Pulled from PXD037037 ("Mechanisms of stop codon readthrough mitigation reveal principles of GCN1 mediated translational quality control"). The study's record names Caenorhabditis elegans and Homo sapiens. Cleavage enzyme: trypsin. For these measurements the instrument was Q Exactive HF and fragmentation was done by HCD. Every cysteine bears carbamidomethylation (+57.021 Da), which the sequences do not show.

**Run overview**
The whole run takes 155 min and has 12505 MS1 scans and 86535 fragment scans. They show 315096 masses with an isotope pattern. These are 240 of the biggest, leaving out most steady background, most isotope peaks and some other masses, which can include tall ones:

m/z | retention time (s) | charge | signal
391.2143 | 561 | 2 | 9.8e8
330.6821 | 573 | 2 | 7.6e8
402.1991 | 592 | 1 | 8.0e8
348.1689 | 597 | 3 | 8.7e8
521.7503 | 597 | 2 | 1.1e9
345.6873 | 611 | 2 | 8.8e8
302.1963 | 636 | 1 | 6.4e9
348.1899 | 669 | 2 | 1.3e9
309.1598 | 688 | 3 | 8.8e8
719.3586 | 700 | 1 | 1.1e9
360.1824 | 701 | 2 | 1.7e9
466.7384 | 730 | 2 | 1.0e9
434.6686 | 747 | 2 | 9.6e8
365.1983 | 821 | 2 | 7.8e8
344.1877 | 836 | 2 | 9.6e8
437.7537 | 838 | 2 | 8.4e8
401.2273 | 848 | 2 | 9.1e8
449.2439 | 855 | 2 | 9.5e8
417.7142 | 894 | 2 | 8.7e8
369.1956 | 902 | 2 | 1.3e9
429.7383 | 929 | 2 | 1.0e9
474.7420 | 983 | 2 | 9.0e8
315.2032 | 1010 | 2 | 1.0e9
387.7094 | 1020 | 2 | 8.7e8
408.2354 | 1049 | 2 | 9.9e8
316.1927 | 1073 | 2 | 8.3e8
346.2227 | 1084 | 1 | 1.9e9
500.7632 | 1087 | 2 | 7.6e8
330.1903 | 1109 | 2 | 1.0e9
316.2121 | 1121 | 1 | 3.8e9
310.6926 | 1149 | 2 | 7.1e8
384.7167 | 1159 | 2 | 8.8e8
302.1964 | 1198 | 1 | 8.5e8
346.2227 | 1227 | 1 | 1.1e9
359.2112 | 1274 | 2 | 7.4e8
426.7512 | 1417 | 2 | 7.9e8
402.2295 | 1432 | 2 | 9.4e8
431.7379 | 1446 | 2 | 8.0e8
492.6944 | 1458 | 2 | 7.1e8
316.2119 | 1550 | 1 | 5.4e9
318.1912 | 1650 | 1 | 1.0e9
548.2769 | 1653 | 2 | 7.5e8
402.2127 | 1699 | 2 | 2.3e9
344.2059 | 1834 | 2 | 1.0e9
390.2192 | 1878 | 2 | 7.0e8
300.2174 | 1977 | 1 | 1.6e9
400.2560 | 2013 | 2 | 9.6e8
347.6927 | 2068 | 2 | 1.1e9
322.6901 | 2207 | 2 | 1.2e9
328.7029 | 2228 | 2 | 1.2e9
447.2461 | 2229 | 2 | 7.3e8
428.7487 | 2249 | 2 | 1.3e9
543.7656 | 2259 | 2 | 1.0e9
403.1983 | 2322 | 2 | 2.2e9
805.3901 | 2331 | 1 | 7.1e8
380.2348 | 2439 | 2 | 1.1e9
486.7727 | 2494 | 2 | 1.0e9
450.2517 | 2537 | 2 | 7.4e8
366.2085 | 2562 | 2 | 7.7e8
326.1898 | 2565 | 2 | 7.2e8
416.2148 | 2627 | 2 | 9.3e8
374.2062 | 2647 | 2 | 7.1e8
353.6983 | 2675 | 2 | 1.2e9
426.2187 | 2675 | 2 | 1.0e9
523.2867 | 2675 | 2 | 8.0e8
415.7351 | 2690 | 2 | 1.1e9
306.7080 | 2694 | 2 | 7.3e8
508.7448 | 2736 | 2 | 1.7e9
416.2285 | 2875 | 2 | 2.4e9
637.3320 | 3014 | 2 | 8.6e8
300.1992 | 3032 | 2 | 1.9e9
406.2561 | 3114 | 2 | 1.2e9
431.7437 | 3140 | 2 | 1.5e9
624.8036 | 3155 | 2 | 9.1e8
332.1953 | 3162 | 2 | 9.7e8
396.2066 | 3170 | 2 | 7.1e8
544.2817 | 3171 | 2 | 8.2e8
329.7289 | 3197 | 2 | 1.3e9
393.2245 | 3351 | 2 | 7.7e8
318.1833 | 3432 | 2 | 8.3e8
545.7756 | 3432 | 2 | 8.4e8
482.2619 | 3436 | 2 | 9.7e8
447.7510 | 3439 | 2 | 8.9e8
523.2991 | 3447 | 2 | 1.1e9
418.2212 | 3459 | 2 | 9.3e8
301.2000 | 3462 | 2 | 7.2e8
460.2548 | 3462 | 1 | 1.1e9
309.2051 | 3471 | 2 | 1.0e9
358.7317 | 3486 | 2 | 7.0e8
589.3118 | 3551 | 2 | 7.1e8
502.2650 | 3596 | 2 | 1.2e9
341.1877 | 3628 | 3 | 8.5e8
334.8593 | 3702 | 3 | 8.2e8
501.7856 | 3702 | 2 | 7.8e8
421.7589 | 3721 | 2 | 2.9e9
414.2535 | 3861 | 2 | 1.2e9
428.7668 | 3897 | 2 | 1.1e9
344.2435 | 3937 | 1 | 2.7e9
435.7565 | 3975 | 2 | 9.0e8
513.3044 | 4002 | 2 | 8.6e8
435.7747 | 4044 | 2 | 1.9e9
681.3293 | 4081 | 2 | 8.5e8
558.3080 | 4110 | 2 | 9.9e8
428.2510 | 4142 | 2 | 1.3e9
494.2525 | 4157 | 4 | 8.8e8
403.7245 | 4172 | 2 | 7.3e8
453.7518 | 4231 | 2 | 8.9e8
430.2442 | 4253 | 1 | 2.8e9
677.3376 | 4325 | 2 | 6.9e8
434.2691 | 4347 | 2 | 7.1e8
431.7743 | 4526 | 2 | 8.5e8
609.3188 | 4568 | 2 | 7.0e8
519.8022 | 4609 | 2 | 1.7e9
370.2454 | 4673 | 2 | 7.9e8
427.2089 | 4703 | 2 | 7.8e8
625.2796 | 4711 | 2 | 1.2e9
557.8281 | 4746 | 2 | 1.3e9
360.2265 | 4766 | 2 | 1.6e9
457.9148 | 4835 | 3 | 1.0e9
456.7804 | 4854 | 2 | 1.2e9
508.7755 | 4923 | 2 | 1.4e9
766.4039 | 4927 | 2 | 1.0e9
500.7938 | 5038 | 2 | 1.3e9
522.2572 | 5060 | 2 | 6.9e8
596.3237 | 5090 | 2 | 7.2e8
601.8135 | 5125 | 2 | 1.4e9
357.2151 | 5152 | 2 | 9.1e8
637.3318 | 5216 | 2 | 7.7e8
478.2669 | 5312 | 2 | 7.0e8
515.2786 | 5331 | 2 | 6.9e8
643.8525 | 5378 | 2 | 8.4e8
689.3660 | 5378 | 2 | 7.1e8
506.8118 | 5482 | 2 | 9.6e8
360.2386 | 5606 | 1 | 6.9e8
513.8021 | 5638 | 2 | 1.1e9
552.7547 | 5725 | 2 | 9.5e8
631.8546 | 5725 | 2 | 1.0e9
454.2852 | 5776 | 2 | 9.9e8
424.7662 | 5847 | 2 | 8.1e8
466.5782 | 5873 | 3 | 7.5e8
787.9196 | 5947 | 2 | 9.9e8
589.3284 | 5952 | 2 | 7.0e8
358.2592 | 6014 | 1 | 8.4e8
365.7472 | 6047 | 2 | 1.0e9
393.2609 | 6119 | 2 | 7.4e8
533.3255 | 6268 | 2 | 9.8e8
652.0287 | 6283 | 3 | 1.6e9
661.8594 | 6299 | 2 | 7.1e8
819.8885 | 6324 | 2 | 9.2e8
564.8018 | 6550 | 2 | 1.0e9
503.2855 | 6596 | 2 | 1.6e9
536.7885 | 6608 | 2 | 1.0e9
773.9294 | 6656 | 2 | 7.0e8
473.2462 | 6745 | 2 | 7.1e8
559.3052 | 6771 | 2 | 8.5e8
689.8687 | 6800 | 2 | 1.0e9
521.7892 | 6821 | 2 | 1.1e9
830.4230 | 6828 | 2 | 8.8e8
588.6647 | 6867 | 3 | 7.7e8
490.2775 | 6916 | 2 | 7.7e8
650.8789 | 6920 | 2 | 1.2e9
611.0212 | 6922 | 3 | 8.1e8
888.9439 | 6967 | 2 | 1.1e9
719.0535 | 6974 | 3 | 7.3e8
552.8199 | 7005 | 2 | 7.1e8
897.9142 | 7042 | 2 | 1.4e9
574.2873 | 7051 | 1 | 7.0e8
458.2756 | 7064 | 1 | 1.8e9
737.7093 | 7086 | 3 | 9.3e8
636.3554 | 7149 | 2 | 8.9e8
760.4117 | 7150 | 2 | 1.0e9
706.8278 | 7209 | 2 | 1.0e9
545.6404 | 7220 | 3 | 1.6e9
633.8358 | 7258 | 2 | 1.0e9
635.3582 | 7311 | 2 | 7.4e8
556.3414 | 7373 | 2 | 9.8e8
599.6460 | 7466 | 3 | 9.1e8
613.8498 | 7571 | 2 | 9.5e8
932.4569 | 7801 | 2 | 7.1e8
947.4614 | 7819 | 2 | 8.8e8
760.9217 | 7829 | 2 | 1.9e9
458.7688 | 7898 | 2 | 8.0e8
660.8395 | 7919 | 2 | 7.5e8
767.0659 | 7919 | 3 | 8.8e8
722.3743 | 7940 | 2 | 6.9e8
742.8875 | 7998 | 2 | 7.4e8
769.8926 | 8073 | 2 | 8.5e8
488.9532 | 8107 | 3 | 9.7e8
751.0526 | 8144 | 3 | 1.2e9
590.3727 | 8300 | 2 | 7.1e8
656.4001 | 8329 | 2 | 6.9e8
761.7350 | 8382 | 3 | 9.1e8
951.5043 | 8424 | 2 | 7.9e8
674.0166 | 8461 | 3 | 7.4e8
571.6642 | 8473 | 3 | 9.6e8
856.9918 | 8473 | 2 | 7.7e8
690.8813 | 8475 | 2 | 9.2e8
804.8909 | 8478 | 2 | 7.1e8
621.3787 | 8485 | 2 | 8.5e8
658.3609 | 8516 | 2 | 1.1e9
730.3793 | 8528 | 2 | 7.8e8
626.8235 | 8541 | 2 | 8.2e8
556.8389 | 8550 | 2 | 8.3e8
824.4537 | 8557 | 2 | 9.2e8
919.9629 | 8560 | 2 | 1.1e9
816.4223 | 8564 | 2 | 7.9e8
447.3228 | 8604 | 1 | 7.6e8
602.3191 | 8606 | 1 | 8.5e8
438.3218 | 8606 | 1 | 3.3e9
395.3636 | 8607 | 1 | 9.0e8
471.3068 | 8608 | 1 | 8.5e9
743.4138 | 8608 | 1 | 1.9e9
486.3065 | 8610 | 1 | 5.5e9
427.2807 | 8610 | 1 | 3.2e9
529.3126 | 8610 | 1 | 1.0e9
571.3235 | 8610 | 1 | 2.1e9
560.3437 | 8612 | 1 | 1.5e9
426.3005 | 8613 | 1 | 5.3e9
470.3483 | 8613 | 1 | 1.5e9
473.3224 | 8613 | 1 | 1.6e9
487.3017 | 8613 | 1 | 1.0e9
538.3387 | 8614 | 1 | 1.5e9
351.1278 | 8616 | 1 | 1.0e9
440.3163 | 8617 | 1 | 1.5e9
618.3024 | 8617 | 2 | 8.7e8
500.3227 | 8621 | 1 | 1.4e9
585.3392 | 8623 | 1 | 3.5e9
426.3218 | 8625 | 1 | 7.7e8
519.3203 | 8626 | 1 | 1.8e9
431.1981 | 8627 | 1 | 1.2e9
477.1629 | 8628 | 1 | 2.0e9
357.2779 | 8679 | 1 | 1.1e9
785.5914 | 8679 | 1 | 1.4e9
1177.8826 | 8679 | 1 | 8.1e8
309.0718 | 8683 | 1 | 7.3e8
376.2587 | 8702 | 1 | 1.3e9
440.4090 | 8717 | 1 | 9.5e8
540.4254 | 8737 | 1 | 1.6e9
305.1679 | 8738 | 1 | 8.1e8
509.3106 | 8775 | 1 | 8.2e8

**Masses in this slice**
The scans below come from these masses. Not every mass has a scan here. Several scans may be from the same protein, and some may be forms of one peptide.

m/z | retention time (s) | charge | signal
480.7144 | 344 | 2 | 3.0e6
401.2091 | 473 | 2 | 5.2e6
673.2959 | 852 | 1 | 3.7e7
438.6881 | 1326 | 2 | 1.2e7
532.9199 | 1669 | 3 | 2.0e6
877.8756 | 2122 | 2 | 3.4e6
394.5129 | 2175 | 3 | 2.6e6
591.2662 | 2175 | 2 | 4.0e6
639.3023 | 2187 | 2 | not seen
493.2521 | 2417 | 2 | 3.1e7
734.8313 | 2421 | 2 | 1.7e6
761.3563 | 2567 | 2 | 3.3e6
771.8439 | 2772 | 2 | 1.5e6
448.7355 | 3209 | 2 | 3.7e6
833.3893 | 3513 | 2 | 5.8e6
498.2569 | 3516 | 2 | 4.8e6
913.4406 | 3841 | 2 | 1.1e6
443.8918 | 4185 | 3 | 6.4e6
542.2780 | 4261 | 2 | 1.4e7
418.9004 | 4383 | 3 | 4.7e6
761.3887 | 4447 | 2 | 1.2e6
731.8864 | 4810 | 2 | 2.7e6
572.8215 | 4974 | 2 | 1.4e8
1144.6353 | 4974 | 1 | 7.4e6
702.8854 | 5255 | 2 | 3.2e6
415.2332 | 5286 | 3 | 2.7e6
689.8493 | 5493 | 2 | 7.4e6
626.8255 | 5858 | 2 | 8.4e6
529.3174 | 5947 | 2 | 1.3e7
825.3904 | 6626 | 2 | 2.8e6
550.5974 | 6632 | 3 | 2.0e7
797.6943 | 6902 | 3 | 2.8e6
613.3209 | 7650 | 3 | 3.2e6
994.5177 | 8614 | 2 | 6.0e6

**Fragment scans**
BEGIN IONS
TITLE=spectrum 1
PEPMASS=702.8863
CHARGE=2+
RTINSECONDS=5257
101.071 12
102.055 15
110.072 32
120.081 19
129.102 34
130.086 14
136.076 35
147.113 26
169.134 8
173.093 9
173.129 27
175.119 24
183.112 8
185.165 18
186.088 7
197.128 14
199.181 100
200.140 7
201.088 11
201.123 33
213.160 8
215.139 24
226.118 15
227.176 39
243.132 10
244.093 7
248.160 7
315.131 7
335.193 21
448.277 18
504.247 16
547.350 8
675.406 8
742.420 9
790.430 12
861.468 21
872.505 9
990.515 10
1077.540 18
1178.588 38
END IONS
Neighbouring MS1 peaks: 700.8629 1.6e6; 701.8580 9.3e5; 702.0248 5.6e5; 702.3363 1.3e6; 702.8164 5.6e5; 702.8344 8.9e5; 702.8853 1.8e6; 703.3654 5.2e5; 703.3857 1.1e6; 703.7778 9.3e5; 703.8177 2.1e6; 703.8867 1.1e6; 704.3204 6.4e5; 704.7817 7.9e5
Sequences that fit: {"IITSEADQVLSTK": "high"}
Explained peaks: a2 at 199.181, b2 at 227.176, y11 at 1178.588, y1-H2O at 129.102, int(LS) at 201.123, int(LS-CO) at 173.129, y1 at 147.113, int(IT) at 215.139, y3 at 335.193, y8 at 861.468, int(VL-CO) at 185.165, y4 at 448.277, y10 at 1077.540, immonium E at 102.055, y1-NH3 at 130.086, int(IT-H2O) at 197.128, y7 at 790.430, immonium Q at 101.071, int(EA) at 201.088, y9 at 990.515, int(EA-CO) at 173.093, int(LS-H2O) at 183.112, y5 at 547.350, y6 at 675.406, int(VL) at 213.160, int(DQ) at 244.093, int(ADQ) at 315.131, y2 at 248.160

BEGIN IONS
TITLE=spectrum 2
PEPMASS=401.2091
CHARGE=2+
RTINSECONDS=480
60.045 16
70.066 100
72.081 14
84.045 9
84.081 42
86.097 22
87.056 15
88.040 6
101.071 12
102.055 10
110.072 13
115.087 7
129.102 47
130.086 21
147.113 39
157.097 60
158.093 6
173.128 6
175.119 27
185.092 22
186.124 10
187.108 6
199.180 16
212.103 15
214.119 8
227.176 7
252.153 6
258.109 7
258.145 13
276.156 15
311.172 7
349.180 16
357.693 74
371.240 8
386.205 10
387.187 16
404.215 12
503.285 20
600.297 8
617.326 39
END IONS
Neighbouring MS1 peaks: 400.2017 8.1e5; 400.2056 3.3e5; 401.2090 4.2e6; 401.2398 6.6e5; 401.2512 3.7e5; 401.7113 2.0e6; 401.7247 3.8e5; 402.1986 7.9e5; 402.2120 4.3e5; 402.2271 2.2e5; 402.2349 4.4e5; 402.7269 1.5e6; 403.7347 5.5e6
Sequences that fit: {"SPNVQEK": "high"}
Explained peaks: immonium P at 70.066, y6 2+ at 357.693, a2 at 157.097, y1-H2O at 129.102, immonium K-NH3 at 84.081, y5 at 617.326, y1 at 147.113, b2 at 185.092, y1-NH3 at 130.086, y4 at 503.285, y3-NH3 at 387.187, y6-NH3 2+ at 349.180, a1 at 60.045, immonium N at 87.056, int(PN) at 212.103, y2 at 276.156, immonium V at 72.081, y2-H2O at 258.145, immonium Q at 101.071, y3 at 404.215, immonium E at 102.055, int(NV-CO) at 186.124, y3-H2O at 386.205, immonium E-H2O at 84.045, int(NV) at 214.119, y5-NH3 at 600.297, int(PNV) at 311.172, int(QE) at 258.109

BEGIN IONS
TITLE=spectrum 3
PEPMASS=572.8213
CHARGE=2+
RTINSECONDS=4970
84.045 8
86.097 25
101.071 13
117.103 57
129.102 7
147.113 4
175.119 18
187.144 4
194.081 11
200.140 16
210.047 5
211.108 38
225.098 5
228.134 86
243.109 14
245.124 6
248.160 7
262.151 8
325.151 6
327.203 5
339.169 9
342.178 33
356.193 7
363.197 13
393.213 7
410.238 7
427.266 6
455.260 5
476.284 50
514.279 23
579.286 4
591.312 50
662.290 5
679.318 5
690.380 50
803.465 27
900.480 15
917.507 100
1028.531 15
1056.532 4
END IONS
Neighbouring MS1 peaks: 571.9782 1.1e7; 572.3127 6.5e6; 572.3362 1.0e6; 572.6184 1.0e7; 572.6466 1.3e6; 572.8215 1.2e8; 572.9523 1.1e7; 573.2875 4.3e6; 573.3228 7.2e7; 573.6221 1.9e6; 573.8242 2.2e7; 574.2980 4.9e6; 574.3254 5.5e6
Sequences that fit: {"VQNLVDLTSR": "high"}
Explained peaks: y8 at 917.507, b2 at 228.134, y4 at 476.284, y5 at 591.312, y6 at 690.380, b2-NH3 at 211.108, b3 at 342.178, y7 at 803.465, immonium L/I at 86.097, y9-H2O 2+ at 514.279, y1 at 175.119, a2 at 200.140, y8-NH3 at 900.480, y9-NH3 at 1028.531, int(QN) at 243.109, y3 at 363.197, immonium Q at 101.071, immonium Q-NH3 at 84.045, y2 at 262.151, int(QNL) at 356.193, y2-NH3 at 245.124, b3-NH3 at 325.151, a4 at 427.266, int(NLV) at 327.203, b4 at 455.260

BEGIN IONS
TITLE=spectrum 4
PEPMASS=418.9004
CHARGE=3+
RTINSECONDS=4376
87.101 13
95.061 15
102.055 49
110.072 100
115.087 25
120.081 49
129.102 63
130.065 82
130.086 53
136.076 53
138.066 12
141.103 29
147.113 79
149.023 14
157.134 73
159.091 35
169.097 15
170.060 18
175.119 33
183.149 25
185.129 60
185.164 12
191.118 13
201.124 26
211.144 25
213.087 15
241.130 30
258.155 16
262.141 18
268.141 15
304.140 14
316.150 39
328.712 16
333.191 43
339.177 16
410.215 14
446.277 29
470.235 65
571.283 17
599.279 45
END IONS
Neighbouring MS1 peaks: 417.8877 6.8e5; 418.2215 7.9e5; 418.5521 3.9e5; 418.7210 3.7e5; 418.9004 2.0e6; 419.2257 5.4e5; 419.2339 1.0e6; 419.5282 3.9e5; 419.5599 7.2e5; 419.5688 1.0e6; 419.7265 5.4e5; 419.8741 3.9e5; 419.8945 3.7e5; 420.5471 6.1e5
Sequences that fit: {"TRPDEPIIWK": "high"}
Explained peaks: y1 at 147.113, b4 at 470.235, y1-H2O at 129.102, y1-NH3 at 130.086, immonium E at 102.055, b5 at 599.279, y2 at 333.191, immonium W at 159.091, b2-NH3 at 241.130, y3 at 446.277, a5 at 571.283, y5 2+ at 328.712, b2 at 258.155

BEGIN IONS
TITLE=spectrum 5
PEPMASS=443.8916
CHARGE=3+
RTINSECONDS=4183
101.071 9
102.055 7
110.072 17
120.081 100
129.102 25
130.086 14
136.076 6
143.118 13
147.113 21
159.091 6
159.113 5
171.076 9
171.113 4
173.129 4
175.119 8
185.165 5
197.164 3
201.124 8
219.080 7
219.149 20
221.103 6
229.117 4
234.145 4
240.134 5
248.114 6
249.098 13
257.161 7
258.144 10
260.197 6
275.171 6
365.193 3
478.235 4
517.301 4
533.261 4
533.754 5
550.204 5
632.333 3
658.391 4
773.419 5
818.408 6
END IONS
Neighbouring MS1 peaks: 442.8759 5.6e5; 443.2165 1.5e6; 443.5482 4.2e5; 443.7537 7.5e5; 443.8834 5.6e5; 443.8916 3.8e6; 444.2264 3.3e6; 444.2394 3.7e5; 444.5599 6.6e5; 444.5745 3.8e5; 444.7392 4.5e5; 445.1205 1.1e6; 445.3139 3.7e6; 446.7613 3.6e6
Sequences that fit: {"FVQHWDLEQK": "high"}
Explained peaks: immonium F at 120.081, y1-H2O at 129.102, y1 at 147.113, a2 at 219.149, immonium H at 110.072, y1-NH3 at 130.086, y2-NH3 at 258.144, immonium Q at 101.071, int(DL-CO) at 201.124, immonium E at 102.055, y2-H2O at 257.161, immonium W at 159.091, y2 at 275.171, y6 at 818.408, y8-NH3 2+ at 533.754, int(DL) at 229.117, y8-H2O 2+ at 533.261, y7 2+ at 478.235, y4 at 517.301, y5 at 632.333, int(VQH) at 365.193

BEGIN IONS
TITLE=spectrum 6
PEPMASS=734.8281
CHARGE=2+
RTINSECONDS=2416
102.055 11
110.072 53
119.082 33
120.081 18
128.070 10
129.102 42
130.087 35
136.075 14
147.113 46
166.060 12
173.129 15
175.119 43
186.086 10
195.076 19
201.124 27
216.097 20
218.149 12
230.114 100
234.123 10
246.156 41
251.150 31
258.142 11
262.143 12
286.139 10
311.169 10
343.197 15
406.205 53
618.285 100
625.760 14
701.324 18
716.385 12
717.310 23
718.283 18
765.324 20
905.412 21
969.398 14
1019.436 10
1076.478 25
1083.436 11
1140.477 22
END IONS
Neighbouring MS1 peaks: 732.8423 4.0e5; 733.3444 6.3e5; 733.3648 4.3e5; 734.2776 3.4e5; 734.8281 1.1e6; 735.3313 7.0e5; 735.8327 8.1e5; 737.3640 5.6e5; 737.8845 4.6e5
Sequences that fit: {"ISQGNGFM[Oxidation]PDGSSR": "high"}
Explained peaks: y6 at 618.285, y4 at 406.205, y1 at 175.119, b2 at 201.124, y11-CH4SO at 1076.478, y11 at 1140.477, y9-CH4SO at 905.412, y7 at 765.324, y7-CH4SO at 701.324, immonium F at 120.081, a2 at 173.129, y12-H2O 2+ at 625.760, b3-H2O at 311.169

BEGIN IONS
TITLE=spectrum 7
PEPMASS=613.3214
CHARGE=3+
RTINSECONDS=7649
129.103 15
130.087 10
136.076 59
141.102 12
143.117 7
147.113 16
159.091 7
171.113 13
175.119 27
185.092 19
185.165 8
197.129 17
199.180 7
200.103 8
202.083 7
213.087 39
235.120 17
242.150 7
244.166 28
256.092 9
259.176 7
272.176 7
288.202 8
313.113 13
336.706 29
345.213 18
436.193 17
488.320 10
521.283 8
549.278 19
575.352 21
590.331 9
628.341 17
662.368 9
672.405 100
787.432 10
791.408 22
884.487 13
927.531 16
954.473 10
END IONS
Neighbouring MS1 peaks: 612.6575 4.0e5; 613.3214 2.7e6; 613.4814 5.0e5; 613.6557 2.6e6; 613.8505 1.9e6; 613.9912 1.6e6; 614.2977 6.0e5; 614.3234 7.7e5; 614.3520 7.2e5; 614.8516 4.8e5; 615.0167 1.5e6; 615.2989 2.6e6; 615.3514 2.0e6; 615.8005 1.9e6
Sequences that fit: {"SNPHLIEYPDPSSILR": "high"}
Explained peaks: y6 at 672.405, immonium Y at 136.076, int(PD) at 213.087, y6 2+ at 336.706, y1 at 175.119, b7 at 791.408, y5 at 575.352, b5 at 549.278, int(PS) at 185.092, b4 at 436.193, int(PH) at 235.120, y8 at 884.487, b8 at 954.473, y4 at 488.320, y7 at 787.432, b6 at 662.368, int(PHLIE) at 590.331, a5 at 521.283, y2 at 288.202, b2 at 202.083

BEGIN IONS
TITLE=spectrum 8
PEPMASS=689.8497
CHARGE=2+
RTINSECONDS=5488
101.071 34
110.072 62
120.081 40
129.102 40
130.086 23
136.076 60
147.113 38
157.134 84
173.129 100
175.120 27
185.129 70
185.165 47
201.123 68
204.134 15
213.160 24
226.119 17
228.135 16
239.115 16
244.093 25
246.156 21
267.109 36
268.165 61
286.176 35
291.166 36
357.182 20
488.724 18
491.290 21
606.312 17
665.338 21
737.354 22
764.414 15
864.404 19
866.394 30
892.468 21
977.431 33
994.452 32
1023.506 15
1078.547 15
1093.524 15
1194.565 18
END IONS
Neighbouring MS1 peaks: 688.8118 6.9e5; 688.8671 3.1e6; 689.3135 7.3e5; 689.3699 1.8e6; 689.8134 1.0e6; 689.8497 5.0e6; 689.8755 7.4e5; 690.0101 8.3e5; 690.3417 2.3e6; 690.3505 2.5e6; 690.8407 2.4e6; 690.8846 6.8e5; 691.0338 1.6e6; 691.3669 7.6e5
Sequences that fit: {"ALTVQEMDSLSGK": "high"}
Explained peaks: int(TV-CO) at 173.129, a2 at 157.134, b2 at 185.129, int(TV) at 201.123, b3-H2O at 268.165, y1-H2O at 129.102, y1 at 147.113, y3 at 291.166, b3 at 286.176, immonium Q at 101.071, y9-NH3 at 977.431, y9 at 994.452, y8 at 866.394, y1-NH3 at 130.086, y7 at 737.354, y5 at 491.290, y9-H2O 2+ at 488.724, y11 at 1194.565, y6 at 606.312, int(VQ) at 228.135, y10 at 1093.524, y2 at 204.134

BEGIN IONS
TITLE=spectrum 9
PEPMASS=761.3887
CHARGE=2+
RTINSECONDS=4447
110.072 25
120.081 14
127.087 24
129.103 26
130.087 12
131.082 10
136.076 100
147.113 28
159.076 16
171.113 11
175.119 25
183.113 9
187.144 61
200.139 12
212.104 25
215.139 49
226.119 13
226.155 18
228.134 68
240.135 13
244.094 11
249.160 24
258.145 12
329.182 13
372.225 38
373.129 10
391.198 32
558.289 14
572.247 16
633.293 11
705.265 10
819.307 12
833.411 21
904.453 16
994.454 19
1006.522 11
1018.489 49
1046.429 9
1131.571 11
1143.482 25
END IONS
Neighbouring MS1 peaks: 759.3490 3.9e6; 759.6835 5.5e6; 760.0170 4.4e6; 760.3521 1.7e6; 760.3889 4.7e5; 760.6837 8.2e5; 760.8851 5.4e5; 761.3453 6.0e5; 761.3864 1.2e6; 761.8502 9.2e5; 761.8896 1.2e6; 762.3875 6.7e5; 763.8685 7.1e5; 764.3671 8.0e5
Sequences that fit: {"LNYINATVNESQR": "high"}
Explained peaks: immonium Y at 136.076, b2 at 228.134, y9 at 1018.489, b3 at 391.198, y1 at 175.119, y7 at 833.411, y8 at 904.453, a2 at 200.139, y10 at 1131.571, y5 at 633.293

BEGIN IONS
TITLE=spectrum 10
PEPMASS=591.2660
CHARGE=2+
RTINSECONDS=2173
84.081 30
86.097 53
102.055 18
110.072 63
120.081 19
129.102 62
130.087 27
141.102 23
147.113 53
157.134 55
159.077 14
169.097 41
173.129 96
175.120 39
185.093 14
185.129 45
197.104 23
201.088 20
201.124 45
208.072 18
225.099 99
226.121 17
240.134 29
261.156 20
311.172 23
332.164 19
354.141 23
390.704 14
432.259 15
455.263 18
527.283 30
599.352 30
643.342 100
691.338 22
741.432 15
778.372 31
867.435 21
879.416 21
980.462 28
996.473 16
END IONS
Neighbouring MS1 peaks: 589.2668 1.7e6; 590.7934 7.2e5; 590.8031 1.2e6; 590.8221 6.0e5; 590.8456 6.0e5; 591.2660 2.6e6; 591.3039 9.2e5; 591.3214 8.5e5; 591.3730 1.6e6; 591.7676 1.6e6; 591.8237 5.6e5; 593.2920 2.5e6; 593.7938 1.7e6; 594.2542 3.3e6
Sequences that fit: {"SHEGFFSENK": "fairly high"}
Explained peaks: b2 at 225.099, immonium H at 110.072, y1-H2O at 129.102, y1 at 147.113, immonium K-NH3 at 84.081, y1-NH3 at 130.087, b3 at 354.141, a2 at 197.104, y2 at 261.156, immonium F at 120.081, immonium E at 102.055

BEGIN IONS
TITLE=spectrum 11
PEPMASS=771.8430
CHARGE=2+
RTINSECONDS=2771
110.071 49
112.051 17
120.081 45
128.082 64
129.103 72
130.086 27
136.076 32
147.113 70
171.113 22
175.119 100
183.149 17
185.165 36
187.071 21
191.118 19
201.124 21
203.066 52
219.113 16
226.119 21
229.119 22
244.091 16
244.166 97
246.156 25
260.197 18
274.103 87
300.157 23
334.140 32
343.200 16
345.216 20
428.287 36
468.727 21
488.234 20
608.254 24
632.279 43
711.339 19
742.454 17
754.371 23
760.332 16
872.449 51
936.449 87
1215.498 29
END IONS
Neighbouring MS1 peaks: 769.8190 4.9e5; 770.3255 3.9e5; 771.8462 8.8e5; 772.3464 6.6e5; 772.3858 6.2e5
Sequences that fit: {"SDAFDAPQGTAM[Oxidation]STK": "fairly high"}
Explained peaks: b3 at 274.103, y9 at 936.449, y1-H2O at 129.103, y1 at 147.113, b2 at 203.066, y9-CH4SO at 872.449, immonium F at 120.081, int(DAF) at 334.140, y1-NH3 at 130.086, y9 2+ at 468.727, y7 at 711.339

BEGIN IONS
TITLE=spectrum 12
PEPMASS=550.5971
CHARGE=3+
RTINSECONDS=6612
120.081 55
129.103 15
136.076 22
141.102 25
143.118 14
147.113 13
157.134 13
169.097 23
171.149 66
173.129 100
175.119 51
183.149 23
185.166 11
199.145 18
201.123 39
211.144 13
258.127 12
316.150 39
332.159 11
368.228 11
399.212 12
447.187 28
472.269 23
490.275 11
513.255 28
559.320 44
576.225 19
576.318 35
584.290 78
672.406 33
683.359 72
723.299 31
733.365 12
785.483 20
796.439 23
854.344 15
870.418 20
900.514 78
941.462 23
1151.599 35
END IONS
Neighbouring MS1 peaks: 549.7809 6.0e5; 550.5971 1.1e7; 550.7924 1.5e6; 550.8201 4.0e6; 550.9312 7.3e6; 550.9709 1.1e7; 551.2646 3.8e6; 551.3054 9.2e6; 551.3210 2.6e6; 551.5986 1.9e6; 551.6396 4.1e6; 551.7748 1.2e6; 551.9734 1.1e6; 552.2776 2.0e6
Sequences that fit: {"PAYDEFMIVANSHR": "high"}
Explained peaks: y5 at 584.290, y6 at 683.359, immonium F at 120.081, y1 at 175.119, b6 at 723.299, b4 at 447.187, y4 at 513.255, a2 at 141.102, b2 at 169.097, y7 at 796.439, immonium Y at 136.076, b5 at 576.225, b7 at 854.344, y3 at 399.212, b3 at 332.159

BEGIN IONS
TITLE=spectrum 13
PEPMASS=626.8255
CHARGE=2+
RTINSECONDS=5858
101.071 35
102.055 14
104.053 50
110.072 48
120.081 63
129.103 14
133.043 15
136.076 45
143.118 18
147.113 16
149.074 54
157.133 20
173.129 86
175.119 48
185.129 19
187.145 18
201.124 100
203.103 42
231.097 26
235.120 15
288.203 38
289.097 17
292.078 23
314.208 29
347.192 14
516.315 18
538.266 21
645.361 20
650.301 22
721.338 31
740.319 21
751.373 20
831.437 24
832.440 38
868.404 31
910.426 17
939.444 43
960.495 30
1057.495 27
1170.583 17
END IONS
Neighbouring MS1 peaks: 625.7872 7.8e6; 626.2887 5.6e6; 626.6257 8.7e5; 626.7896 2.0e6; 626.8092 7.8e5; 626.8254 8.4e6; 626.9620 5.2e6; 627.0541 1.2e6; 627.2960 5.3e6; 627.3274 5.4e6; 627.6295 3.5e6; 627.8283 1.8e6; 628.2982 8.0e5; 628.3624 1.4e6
Sequences that fit: {"SLIAFASSEAEK": "high"}
Explained peaks: b2 at 201.124, a2 at 173.129, immonium F at 120.081, y9 at 939.444, y8 at 868.404, y7 at 721.338, b3 at 314.208, y6 at 650.301, y1 at 147.113, immonium E at 102.055, y3 at 347.192, y1-H2O at 129.103

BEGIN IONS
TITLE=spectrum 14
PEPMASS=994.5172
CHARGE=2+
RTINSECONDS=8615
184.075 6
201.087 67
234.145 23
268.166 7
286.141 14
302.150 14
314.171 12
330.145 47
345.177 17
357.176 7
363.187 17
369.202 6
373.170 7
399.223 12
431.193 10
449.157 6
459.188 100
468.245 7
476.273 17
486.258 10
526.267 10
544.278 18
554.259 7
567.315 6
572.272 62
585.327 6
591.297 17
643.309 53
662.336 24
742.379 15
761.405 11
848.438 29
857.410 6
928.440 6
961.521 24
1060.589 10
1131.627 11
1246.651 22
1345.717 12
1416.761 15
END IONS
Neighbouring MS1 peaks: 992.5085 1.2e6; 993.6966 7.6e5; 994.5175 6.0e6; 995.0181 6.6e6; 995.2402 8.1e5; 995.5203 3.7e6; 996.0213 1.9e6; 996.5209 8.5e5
Sequences that fit: {"[Gln->pyro-Glu]-QFAEIAVDAVLSVADIESK": "high"}
Explained peaks: b4 at 459.188, int(AE) at 201.087, b5 at 572.272, b6 at 643.309, b3 at 330.145, y8 at 848.438, y9 at 961.521, y6 at 662.336, y2 at 234.145, y12 at 1246.651, a5 at 544.278, y3 at 363.187, y4 at 476.273, y3-H2O at 345.177, y5 at 591.297, y14 at 1416.761, b7 at 742.379, int(AVD) at 286.141, a3 at 302.150, y13 at 1345.717, int(IAVD) at 399.223, int(AEI) at 314.171, y7 at 761.405, y11 at 1131.627, y10 at 1060.589, a4 at 431.193, b5-H2O at 554.259, int(SVAD) at 373.170, int(AVDA) at 357.176, b9 at 928.440, b8 at 857.410

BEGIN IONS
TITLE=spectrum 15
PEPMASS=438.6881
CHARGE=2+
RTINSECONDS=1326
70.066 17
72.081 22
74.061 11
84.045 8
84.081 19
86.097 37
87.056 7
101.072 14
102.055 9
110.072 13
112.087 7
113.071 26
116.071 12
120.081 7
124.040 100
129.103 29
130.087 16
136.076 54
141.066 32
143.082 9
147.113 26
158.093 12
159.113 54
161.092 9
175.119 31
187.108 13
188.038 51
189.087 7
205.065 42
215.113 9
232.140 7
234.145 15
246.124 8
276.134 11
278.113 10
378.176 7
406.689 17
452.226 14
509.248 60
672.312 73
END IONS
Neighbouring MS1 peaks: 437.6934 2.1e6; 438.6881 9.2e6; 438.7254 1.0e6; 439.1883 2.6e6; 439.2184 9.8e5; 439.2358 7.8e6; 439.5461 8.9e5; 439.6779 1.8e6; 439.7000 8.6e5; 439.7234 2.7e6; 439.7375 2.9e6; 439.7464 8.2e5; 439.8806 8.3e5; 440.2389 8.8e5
Sequences that fit: {"GM[Oxidation]YGGYGR": "high"}
Explained peaks: y6 at 672.312, y5 at 509.248, immonium Y at 136.076, b2 at 205.065, b2-CH4SO at 141.066, y1 at 175.119, parent-CH4SO 2+ at 406.689, y4 at 452.226, y1-NH3 at 158.093, int(YGG) at 278.113, y2-NH3 at 215.113, immonium R-NH3 at 112.087, y3-NH3 at 378.176, y2 at 232.140

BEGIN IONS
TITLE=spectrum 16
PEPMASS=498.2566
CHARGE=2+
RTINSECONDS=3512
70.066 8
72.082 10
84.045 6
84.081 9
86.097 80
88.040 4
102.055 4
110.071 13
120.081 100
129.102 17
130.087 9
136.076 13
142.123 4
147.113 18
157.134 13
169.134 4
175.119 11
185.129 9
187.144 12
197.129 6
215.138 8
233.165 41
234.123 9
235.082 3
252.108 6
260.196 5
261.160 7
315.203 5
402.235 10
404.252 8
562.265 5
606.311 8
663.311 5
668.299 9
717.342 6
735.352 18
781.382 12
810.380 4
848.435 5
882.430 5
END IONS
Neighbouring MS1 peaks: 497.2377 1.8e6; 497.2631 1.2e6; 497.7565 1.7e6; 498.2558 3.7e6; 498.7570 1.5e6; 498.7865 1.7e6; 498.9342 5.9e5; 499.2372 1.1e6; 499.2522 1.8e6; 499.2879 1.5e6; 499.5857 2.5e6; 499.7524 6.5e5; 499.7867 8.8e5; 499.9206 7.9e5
Sequences that fit: {"FLESDGSLK": "high"}
Explained peaks: immonium F at 120.081, immonium L/I at 86.097, a2 at 233.165, y1 at 147.113, y7 at 735.352, y1-H2O at 129.102, y1-NH3 at 130.087, immonium K-NH3 at 84.081, y4 at 404.252, y6 at 606.311, b2 at 261.160, immonium E-H2O at 84.045, y7-H2O at 717.342, y8 at 848.435, y2 at 260.196, immonium D at 88.040, immonium E at 102.055

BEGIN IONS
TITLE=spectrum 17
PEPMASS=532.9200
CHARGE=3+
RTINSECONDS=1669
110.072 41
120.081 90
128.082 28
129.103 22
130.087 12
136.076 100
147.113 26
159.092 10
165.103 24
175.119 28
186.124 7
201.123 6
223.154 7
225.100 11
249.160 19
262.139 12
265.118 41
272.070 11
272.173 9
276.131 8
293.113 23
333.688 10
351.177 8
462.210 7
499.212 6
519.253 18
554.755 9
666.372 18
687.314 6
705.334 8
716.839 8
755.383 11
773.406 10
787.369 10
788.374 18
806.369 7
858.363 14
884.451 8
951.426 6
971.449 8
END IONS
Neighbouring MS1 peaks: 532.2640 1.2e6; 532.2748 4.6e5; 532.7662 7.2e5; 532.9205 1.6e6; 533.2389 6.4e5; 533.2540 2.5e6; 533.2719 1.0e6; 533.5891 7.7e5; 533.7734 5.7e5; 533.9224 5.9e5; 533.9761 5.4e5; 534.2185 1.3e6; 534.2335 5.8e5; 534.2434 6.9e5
Sequences that fit: {"FQNVHISHQDEDK": "high"}
Explained peaks: immonium F at 120.081, immonium H at 110.072, y1 at 147.113, y1-H2O at 129.103, y7 at 858.363, y2 at 262.139, y1-NH3 at 130.087, y9 2+ at 554.755, int(NVH) at 351.177, b2 at 276.131, y8 at 971.449, y12-NH3 2+ at 716.839

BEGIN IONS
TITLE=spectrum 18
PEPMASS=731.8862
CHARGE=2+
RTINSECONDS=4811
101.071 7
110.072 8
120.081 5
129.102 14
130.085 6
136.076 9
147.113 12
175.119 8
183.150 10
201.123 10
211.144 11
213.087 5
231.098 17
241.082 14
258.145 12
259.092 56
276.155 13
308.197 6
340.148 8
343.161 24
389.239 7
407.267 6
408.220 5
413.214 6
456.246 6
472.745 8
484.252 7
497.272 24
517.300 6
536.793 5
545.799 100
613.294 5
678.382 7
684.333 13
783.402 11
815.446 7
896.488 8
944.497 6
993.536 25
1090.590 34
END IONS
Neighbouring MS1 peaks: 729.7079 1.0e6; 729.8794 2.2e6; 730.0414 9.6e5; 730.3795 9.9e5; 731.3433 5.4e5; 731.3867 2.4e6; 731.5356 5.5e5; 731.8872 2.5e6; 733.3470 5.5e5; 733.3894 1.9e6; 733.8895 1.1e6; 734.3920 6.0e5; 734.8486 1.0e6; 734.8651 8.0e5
Sequences that fit: {"EEIPPLVAEAHEK at M+1": "high"}
Explained peaks: y10 2+ at 545.799, b2 at 259.092, y10 at 1090.590, y9 at 993.536, y9 2+ at 497.272, a2 at 231.098, b2-H2O at 241.082, y1-H2O at 129.102, y6 at 684.333, y2 at 276.155, y1 at 147.113, y2-H2O at 258.145, y7 at 783.402, int(IP) at 211.144, int(IP-CO) at 183.150, immonium H at 110.072, y8 at 896.488, y4 at 484.252, int(IPP) at 308.197, y3 at 413.214, y1-NH3 at 130.085, int(PPLV) at 407.267, y10-H2O 2+ at 536.793, y5 at 613.294

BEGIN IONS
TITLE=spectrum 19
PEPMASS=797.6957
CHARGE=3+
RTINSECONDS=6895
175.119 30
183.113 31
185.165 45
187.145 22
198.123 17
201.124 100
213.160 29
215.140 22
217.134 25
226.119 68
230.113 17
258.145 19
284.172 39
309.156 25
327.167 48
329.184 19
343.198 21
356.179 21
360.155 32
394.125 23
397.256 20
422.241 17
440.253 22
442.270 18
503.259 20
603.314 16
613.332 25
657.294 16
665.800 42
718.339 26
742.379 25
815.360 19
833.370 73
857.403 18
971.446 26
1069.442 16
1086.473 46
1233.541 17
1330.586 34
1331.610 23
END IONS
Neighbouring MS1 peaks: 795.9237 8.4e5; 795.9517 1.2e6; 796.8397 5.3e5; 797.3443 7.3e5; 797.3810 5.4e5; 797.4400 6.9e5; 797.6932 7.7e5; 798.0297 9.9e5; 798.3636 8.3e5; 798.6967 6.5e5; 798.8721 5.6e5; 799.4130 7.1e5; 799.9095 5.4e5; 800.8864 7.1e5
Sequences that fit: {"EVPQTLYDDPFDNDETDLHK": "fairly high"}
Explained peaks: a2 at 201.124, int(PQT) at 327.167, y9 at 1086.473, y11 2+ at 665.800, y2 at 284.172, y11 at 1330.586, int(DPF) at 360.155, y8 at 971.446, int(PQTLYD) at 718.339, y6 at 742.379, int(PQT-H2O) at 309.156, y5 at 613.332, int(YDD) at 394.125, int(PQTL) at 440.253, int(QTL) at 343.198, y3 at 397.256, y7 at 857.403, y10 at 1233.541, int(PQTLY) at 603.314, y11-NH3 2+ at 657.294, y9-NH3 at 1069.442

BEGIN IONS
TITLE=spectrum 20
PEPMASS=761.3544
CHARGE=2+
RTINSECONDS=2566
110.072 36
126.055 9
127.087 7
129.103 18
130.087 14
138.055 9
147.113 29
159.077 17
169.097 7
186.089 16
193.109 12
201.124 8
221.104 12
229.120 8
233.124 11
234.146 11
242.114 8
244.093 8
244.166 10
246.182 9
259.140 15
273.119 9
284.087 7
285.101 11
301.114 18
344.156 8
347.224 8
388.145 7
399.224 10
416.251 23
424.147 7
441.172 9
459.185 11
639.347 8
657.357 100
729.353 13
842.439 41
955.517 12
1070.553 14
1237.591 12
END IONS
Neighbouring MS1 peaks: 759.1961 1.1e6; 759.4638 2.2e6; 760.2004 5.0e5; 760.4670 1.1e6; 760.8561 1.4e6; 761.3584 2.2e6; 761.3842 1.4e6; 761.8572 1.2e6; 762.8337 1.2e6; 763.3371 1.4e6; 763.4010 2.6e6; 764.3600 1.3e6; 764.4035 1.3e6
Sequences that fit: {"HM[Oxidation]FASSNNEELVK": "fairly high"}
Explained peaks: immonium H at 110.072, y1 at 147.113, y1-H2O at 129.103, y1-NH3 at 130.087, parent-CH4SO 2+ at 729.353, b2-CH4SO at 221.104, y11 at 1237.591, b2 at 285.101, y2 at 246.182

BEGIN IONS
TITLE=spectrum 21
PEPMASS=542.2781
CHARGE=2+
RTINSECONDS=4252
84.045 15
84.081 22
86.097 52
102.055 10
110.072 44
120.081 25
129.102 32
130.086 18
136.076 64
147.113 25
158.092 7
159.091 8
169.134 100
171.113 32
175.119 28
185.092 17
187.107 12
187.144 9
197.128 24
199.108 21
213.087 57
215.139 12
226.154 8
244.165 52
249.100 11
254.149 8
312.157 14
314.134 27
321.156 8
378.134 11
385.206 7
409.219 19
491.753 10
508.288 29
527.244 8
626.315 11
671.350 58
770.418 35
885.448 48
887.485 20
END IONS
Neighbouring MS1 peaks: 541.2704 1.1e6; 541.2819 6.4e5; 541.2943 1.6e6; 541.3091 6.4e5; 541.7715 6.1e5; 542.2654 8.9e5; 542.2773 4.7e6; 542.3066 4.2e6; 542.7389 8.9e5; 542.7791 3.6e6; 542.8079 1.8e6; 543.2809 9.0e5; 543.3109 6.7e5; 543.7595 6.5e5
Sequences that fit: {"TPDVYVAYR": "high"}
Explained peaks: immonium Y at 136.076, y5 at 671.350, y7 at 885.448, y6 at 770.418, a2 at 171.113, y4 at 508.288, y1 at 175.119, b3 at 314.134, b2 at 199.108, y3 at 409.219, int(PDV) at 312.157, y8 2+ at 491.753, y2-NH3 at 321.156, y1-NH3 at 158.092

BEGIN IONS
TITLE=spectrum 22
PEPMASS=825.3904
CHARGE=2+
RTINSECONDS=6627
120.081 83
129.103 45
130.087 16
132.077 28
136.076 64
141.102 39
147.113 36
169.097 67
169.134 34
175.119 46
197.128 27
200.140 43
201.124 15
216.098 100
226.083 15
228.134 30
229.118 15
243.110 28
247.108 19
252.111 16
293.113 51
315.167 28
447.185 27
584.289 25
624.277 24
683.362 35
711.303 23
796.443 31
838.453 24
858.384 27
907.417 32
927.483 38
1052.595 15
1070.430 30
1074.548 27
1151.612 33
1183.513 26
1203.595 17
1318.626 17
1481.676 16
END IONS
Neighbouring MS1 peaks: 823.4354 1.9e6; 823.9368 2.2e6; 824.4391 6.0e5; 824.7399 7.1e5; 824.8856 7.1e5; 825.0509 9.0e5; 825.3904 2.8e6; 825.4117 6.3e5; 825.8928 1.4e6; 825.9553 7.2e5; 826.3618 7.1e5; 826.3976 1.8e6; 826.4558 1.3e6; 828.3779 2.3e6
Same neutral mass as scan 12, in a different charge state and at about the same time. Shared peaks include scan 12's b2, b4, y1, y5, y6 and y7.
Sequences that fit: {"PAYDEFMIVANSHR": "high"}
Explained peaks: immonium F at 120.081, b2 at 169.097, immonium Y at 136.076, y1 at 175.119, a2 at 141.102, y8 at 927.483, y6 at 683.362, y7 at 796.443, b4 at 447.185, y9 at 1074.548, y5 at 584.289, y10 at 1203.595, y11 at 1318.626, y12 at 1481.676

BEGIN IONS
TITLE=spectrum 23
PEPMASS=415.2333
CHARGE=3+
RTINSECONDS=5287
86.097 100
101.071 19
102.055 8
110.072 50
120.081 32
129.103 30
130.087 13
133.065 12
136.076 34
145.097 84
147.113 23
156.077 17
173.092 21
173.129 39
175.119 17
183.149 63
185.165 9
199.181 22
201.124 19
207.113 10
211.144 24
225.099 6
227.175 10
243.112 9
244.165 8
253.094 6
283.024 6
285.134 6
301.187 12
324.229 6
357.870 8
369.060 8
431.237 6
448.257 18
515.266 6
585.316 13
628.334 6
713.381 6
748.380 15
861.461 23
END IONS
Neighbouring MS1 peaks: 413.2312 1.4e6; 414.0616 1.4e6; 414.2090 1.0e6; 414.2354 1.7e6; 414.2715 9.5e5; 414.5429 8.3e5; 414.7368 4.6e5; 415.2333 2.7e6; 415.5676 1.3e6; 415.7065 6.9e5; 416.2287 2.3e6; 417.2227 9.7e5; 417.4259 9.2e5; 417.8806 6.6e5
Sequences that fit: {"TAPILYHFGPK": "high"}
Explained peaks: immonium L/I at 86.097, a2 at 145.097, int(PI-CO) at 183.149, immonium H at 110.072, immonium Y at 136.076, immonium F at 120.081, y1-H2O at 129.103, int(PI) at 211.144, y7 at 861.461, y1 at 147.113, int(IL-CO) at 199.181, b2 at 173.092, y4 at 448.257, y6 at 748.380, y5 at 585.316, y1-NH3 at 130.087, y3 at 301.187, int(IL) at 227.175, y9 3+ at 357.870, y2 at 244.165, int(PIL) at 324.229, int(HF) at 285.134, y7 2+ at 431.237

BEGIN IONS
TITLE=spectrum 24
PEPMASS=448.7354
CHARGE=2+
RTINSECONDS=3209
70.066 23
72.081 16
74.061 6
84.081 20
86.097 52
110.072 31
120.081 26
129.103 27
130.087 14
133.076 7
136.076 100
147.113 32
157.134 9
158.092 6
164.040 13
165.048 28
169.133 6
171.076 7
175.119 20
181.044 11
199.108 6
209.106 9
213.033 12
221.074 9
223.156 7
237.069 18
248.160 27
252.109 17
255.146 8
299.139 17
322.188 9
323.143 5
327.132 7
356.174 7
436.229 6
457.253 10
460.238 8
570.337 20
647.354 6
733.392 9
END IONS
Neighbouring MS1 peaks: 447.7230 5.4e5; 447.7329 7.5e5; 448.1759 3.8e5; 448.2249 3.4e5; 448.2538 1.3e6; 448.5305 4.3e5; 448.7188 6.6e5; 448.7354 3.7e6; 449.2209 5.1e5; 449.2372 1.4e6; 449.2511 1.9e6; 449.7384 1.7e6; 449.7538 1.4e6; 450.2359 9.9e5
Sequences that fit: {"YYINAPR": "high"}
Explained peaks: immonium Y at 136.076, immonium L/I at 86.097, immonium P at 70.066, y1 at 175.119, y5 at 570.337, a2 at 299.139, y4 at 457.253, y2-NH3 at 255.146, b2 at 327.132, y1-NH3 at 158.092

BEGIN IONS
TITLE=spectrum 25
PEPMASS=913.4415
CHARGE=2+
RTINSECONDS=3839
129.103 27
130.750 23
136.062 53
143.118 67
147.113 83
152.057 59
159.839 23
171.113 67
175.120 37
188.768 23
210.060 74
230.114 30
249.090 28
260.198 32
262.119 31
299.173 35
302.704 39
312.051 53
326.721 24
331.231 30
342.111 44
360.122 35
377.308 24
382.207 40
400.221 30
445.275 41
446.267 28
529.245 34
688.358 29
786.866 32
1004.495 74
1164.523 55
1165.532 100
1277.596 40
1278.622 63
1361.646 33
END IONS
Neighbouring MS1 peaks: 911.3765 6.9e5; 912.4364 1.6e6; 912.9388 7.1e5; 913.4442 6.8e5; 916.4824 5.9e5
Sequences that fit: unassigned
Part of the spectrum fits: AVQTM[Oxidation]LCGTSANENAIK, 2+, precursor 912.44. Ions: y1 at 147.113, b2 at 171.113, y2 at 260.198, b3 at 299.173, y3 at 331.231, b4 at 400.221, y4 at 445.275, y6 at 688.358, y10 at 1004.495

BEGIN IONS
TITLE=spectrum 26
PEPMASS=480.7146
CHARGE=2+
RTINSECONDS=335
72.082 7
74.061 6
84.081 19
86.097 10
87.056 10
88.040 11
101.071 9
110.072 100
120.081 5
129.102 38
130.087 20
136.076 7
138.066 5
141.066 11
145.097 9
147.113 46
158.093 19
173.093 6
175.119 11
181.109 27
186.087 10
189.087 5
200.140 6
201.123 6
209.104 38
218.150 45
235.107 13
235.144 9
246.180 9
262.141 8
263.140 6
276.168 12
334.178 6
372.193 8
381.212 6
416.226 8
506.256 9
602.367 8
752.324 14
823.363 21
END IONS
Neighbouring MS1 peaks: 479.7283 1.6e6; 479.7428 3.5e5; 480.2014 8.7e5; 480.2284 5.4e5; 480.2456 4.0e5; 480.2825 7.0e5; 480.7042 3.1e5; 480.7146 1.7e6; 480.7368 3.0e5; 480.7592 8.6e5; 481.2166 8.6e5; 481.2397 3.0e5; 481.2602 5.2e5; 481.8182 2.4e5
Sequences that fit: {"HAMDTETR": "high"}
Explained peaks: immonium H at 110.072, b2 at 209.104, a2 at 181.109, y7 at 823.363, y1-NH3 at 158.093, y6 at 752.324, y2 at 276.168, immonium D at 88.040, y1 at 175.119, y4 at 506.256, immonium T at 74.061

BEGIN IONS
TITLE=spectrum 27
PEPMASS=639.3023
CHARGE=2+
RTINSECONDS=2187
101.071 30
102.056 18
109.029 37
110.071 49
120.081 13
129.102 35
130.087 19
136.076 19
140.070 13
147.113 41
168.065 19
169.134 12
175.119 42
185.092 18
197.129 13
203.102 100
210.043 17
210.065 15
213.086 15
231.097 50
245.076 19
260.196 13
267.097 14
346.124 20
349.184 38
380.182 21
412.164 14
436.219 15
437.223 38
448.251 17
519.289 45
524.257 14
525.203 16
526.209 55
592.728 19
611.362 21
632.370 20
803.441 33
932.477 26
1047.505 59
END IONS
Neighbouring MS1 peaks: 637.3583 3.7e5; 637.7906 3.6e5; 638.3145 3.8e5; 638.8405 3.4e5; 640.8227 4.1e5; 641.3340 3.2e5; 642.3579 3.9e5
Sequences that fit: {"TEDEGNLAVSSR": "high"}
Explained peaks: a2 at 203.102, y10 at 1047.505, b2 at 231.097, y5 at 519.289, y1 at 175.119, y3 at 349.184, y8 at 803.441, y9 at 932.477, y6 at 632.370, b3 at 346.124, int(ED) at 245.076, immonium E at 102.056, y4 at 448.251, b2-H2O at 213.086, y10 2+ at 524.257

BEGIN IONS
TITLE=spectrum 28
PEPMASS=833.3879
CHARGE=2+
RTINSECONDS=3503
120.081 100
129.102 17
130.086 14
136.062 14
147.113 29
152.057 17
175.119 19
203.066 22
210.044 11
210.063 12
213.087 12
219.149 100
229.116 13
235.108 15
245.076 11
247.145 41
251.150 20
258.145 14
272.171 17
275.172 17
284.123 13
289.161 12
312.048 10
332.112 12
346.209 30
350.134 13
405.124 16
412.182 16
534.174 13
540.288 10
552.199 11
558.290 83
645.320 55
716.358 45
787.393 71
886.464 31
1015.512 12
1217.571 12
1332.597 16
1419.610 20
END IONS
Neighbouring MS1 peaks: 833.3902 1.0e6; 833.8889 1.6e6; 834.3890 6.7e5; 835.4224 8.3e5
Sequences that fit: {"VFSDSDEVAASPDAQK": "high"}
Explained peaks: a2 at 219.149, immonium F at 120.081, y5 at 558.290, y8 at 787.393, y6 at 645.320, y7 at 716.358, b2 at 247.145, y9 at 886.464, y3 at 346.209, y1 at 147.113, int(SD) at 203.066, y14 at 1419.610, y2 at 275.172, y1-H2O at 129.102, int(PDAQ) at 412.182, y13 at 1332.597, int(SDSD) at 405.124, int(FS) at 235.108, y2-NH3 at 258.145, y1-NH3 at 130.086, int(EV) at 229.116, int(PDA) at 284.123, int(FSD) at 350.134, int(PD) at 213.087, y10 at 1015.512, y12 at 1217.571, int(SDE) at 332.112, int(DE) at 245.076

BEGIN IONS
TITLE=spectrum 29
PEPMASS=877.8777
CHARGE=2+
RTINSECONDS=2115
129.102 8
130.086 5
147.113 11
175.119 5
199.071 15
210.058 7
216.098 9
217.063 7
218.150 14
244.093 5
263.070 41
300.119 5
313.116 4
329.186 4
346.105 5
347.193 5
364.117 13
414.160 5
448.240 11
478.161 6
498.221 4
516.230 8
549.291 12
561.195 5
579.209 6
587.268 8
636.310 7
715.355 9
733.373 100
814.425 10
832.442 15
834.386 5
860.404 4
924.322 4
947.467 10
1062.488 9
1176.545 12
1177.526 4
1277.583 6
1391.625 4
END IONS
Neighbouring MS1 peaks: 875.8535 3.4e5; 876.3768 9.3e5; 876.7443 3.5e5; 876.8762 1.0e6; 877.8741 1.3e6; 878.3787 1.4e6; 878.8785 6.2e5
Sequences that fit: {"M[Oxidation]DTNTNDDVPSTTEAK": "high"}
Explained peaks: y7 at 733.373, b2 at 263.070, y8 at 832.442, b2-CH4SO at 199.071, y2 at 218.150, b3 at 364.117, y5 at 549.291, y11 at 1176.545, y1 at 147.113, y4 at 448.240, y9 at 947.467, y8-H2O at 814.425, int(TN) at 216.098, y10 at 1062.488, y7-H2O at 715.355, int(PSTTE) at 516.230, y1-H2O at 129.102, int(PSTTEA) at 587.268, y12 at 1277.583, b4 at 478.161, b5 at 579.209, b5-H2O at 561.195, y1-NH3 at 130.086, b3-H2O at 346.105, b3-CH4SO at 300.119, b4-CH4SO at 414.160, y3 at 347.193, y3-H2O at 329.186, y13 at 1391.625

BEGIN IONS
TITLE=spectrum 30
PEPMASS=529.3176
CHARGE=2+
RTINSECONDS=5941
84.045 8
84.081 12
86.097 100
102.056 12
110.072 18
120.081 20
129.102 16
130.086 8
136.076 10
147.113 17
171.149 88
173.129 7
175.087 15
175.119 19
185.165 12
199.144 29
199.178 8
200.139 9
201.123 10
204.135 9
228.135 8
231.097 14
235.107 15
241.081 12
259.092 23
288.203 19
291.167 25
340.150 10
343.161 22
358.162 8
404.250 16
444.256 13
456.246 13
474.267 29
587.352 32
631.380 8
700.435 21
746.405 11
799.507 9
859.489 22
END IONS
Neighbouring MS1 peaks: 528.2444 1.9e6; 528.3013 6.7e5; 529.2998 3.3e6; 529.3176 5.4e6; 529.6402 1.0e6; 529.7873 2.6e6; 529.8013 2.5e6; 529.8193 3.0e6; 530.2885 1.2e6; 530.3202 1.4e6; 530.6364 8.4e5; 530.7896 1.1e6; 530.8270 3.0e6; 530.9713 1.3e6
Sequences that fit: {"VVLDNIISGK": "high"}
Explained peaks: immonium L/I at 86.097, a2 at 171.149, b2 at 199.144, y3 at 291.167, y8 at 859.489, int(LDN) at 343.161, y1 at 147.113, y4 at 404.250, y1-H2O at 129.102, int(LDNI) at 456.246, immonium K-NH3 at 84.081, y7 at 746.405, int(IS) at 201.123, int(NI-CO) at 200.139, y2 at 204.135, y1-NH3 at 130.086, int(NI) at 228.135, y6 at 631.380, int(IS-CO) at 173.129

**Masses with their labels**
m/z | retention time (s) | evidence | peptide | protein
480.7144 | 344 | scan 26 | HAMDTETR | rme-8
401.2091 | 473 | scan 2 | SPNVQEK | R05D3.9/R05D3.10
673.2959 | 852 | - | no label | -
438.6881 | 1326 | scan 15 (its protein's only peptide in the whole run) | GM[Oxidation]YGGYGR | nlp-28 (or a close relative) (rests on one peptide)
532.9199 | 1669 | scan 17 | FQNVHISHQDEDK | ugtp-1
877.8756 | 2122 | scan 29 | M[Oxidation]DTNTNDDVPSTTEAK | swsn-1
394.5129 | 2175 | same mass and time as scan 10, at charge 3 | SHEGFFSENK | rme-8
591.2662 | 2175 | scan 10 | SHEGFFSENK | rme-8
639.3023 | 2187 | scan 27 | TEDEGNLAVSSR | Integrase zinc-binding domain-containing protein (Q21234)
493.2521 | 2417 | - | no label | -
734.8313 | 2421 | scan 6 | ISQGNGFM[Oxidation]PDGSSR | adh-5
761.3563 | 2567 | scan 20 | HM[Oxidation]FASSNNEELVK | rme-8
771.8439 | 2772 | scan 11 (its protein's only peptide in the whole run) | SDAFDAPQGTAM[Oxidation]STK | mlt-3 (rests on one peptide)
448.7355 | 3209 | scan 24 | YYINAPR | ugtp-1
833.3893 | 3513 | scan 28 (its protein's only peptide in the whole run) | VFSDSDEVAASPDAQK | DUF2013 domain-containing protein (Q20287) (rests on one peptide)
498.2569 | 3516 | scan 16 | FLESDGSLK | cyp-33e1
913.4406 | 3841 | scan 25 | no label | -
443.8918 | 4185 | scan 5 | FVQHWDLEQK | rme-8
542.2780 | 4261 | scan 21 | TPDVYVAYR | swsn-1
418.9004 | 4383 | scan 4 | TRPDEPIIWK | clp-7
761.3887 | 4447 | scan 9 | LNYINATVNESQR | cyp-33e1
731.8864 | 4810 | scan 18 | EEIPPLVAEAHEK at M+1 | swsn-1
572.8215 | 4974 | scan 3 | VQNLVDLTSR | ZK686.3
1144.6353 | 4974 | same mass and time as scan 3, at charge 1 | VQNLVDLTSR | ZK686.3
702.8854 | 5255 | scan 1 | IITSEADQVLSTK | R05D3.9/R05D3.10
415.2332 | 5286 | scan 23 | TAPILYHFGPK | ZK686.3
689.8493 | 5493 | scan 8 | ALTVQEMDSLSGK | R05D3.9/R05D3.10
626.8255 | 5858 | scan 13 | SLIAFASSEAEK | R05D3.9/R05D3.10
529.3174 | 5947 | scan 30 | VVLDNIISGK | clp-7
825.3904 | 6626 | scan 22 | PAYDEFMIVANSHR | ZK686.3
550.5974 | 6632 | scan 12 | PAYDEFMIVANSHR | ZK686.3
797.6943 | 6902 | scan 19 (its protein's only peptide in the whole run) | EVPQTLYDDPFDNDETDLHK | T20B12.3 (rests on one peptide)
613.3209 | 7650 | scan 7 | SNPHLIEYPDPSSILR | Integrase zinc-binding domain-containing protein (Q21234)
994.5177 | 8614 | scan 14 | [Gln->pyro-Glu]-QFAEIAVDAVLSVADIESK | cct-5

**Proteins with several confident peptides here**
- Scans 1, 2, 8 and 13: 4 peptides of Uncharacterized protein R05D3.9 (R05D3.9/R05D3.10, P34542). These scans cover residues 84-90, 184-195, 202-214 and 565-577 of its 646 residues.
- Scans 3, 12, 22 and 23: 3 peptides of Probable dolichyl-diphosphooligosaccharide--protein glycosyltransferase subunit 3 (ZK686.3, P34669). These scans cover residues 27-36, 78-91 and 123-133 of its 340 residues.
- Scans 4 and 30: 2 peptides of Calpain catalytic domain-containing protein (clp-7, Q9N4B1). These scans cover residues 259-268 and 327-336 of its 778 residues.
- Scans 5, 10, 20 and 26: 4 peptides of Endocytosis protein RME-8 (rme-8, G5ED36). These scans cover residues 183-195, 395-404, 720-729 and 792-799 of its 2279 residues.
- Scans 7 and 27: 2 peptides of Integrase zinc-binding domain-containing protein (CELE_K04G7.1, Q21234). These scans cover residues 337-348 and 441-456 of its 558 residues.
- Scans 9 and 16: 2 peptides of CYtochrome P450 family (cyp-33e1, Q27482). These scans cover residues 349-361 and 416-424 of its 494 residues.
- Scans 17 and 24: 2 peptides of UDP-galactose translocator 1 (ugtp-1, Q02334). These scans cover residues 3-15 and 112-118 of its 355 residues.
- Scans 18, 21 and 29: 3 peptides of SWI/SNF complex subunit SMARCC2 (swsn-1, H8ESF3). These scans cover residues 117-125, 375-387 and 424-439 of its 792 residues.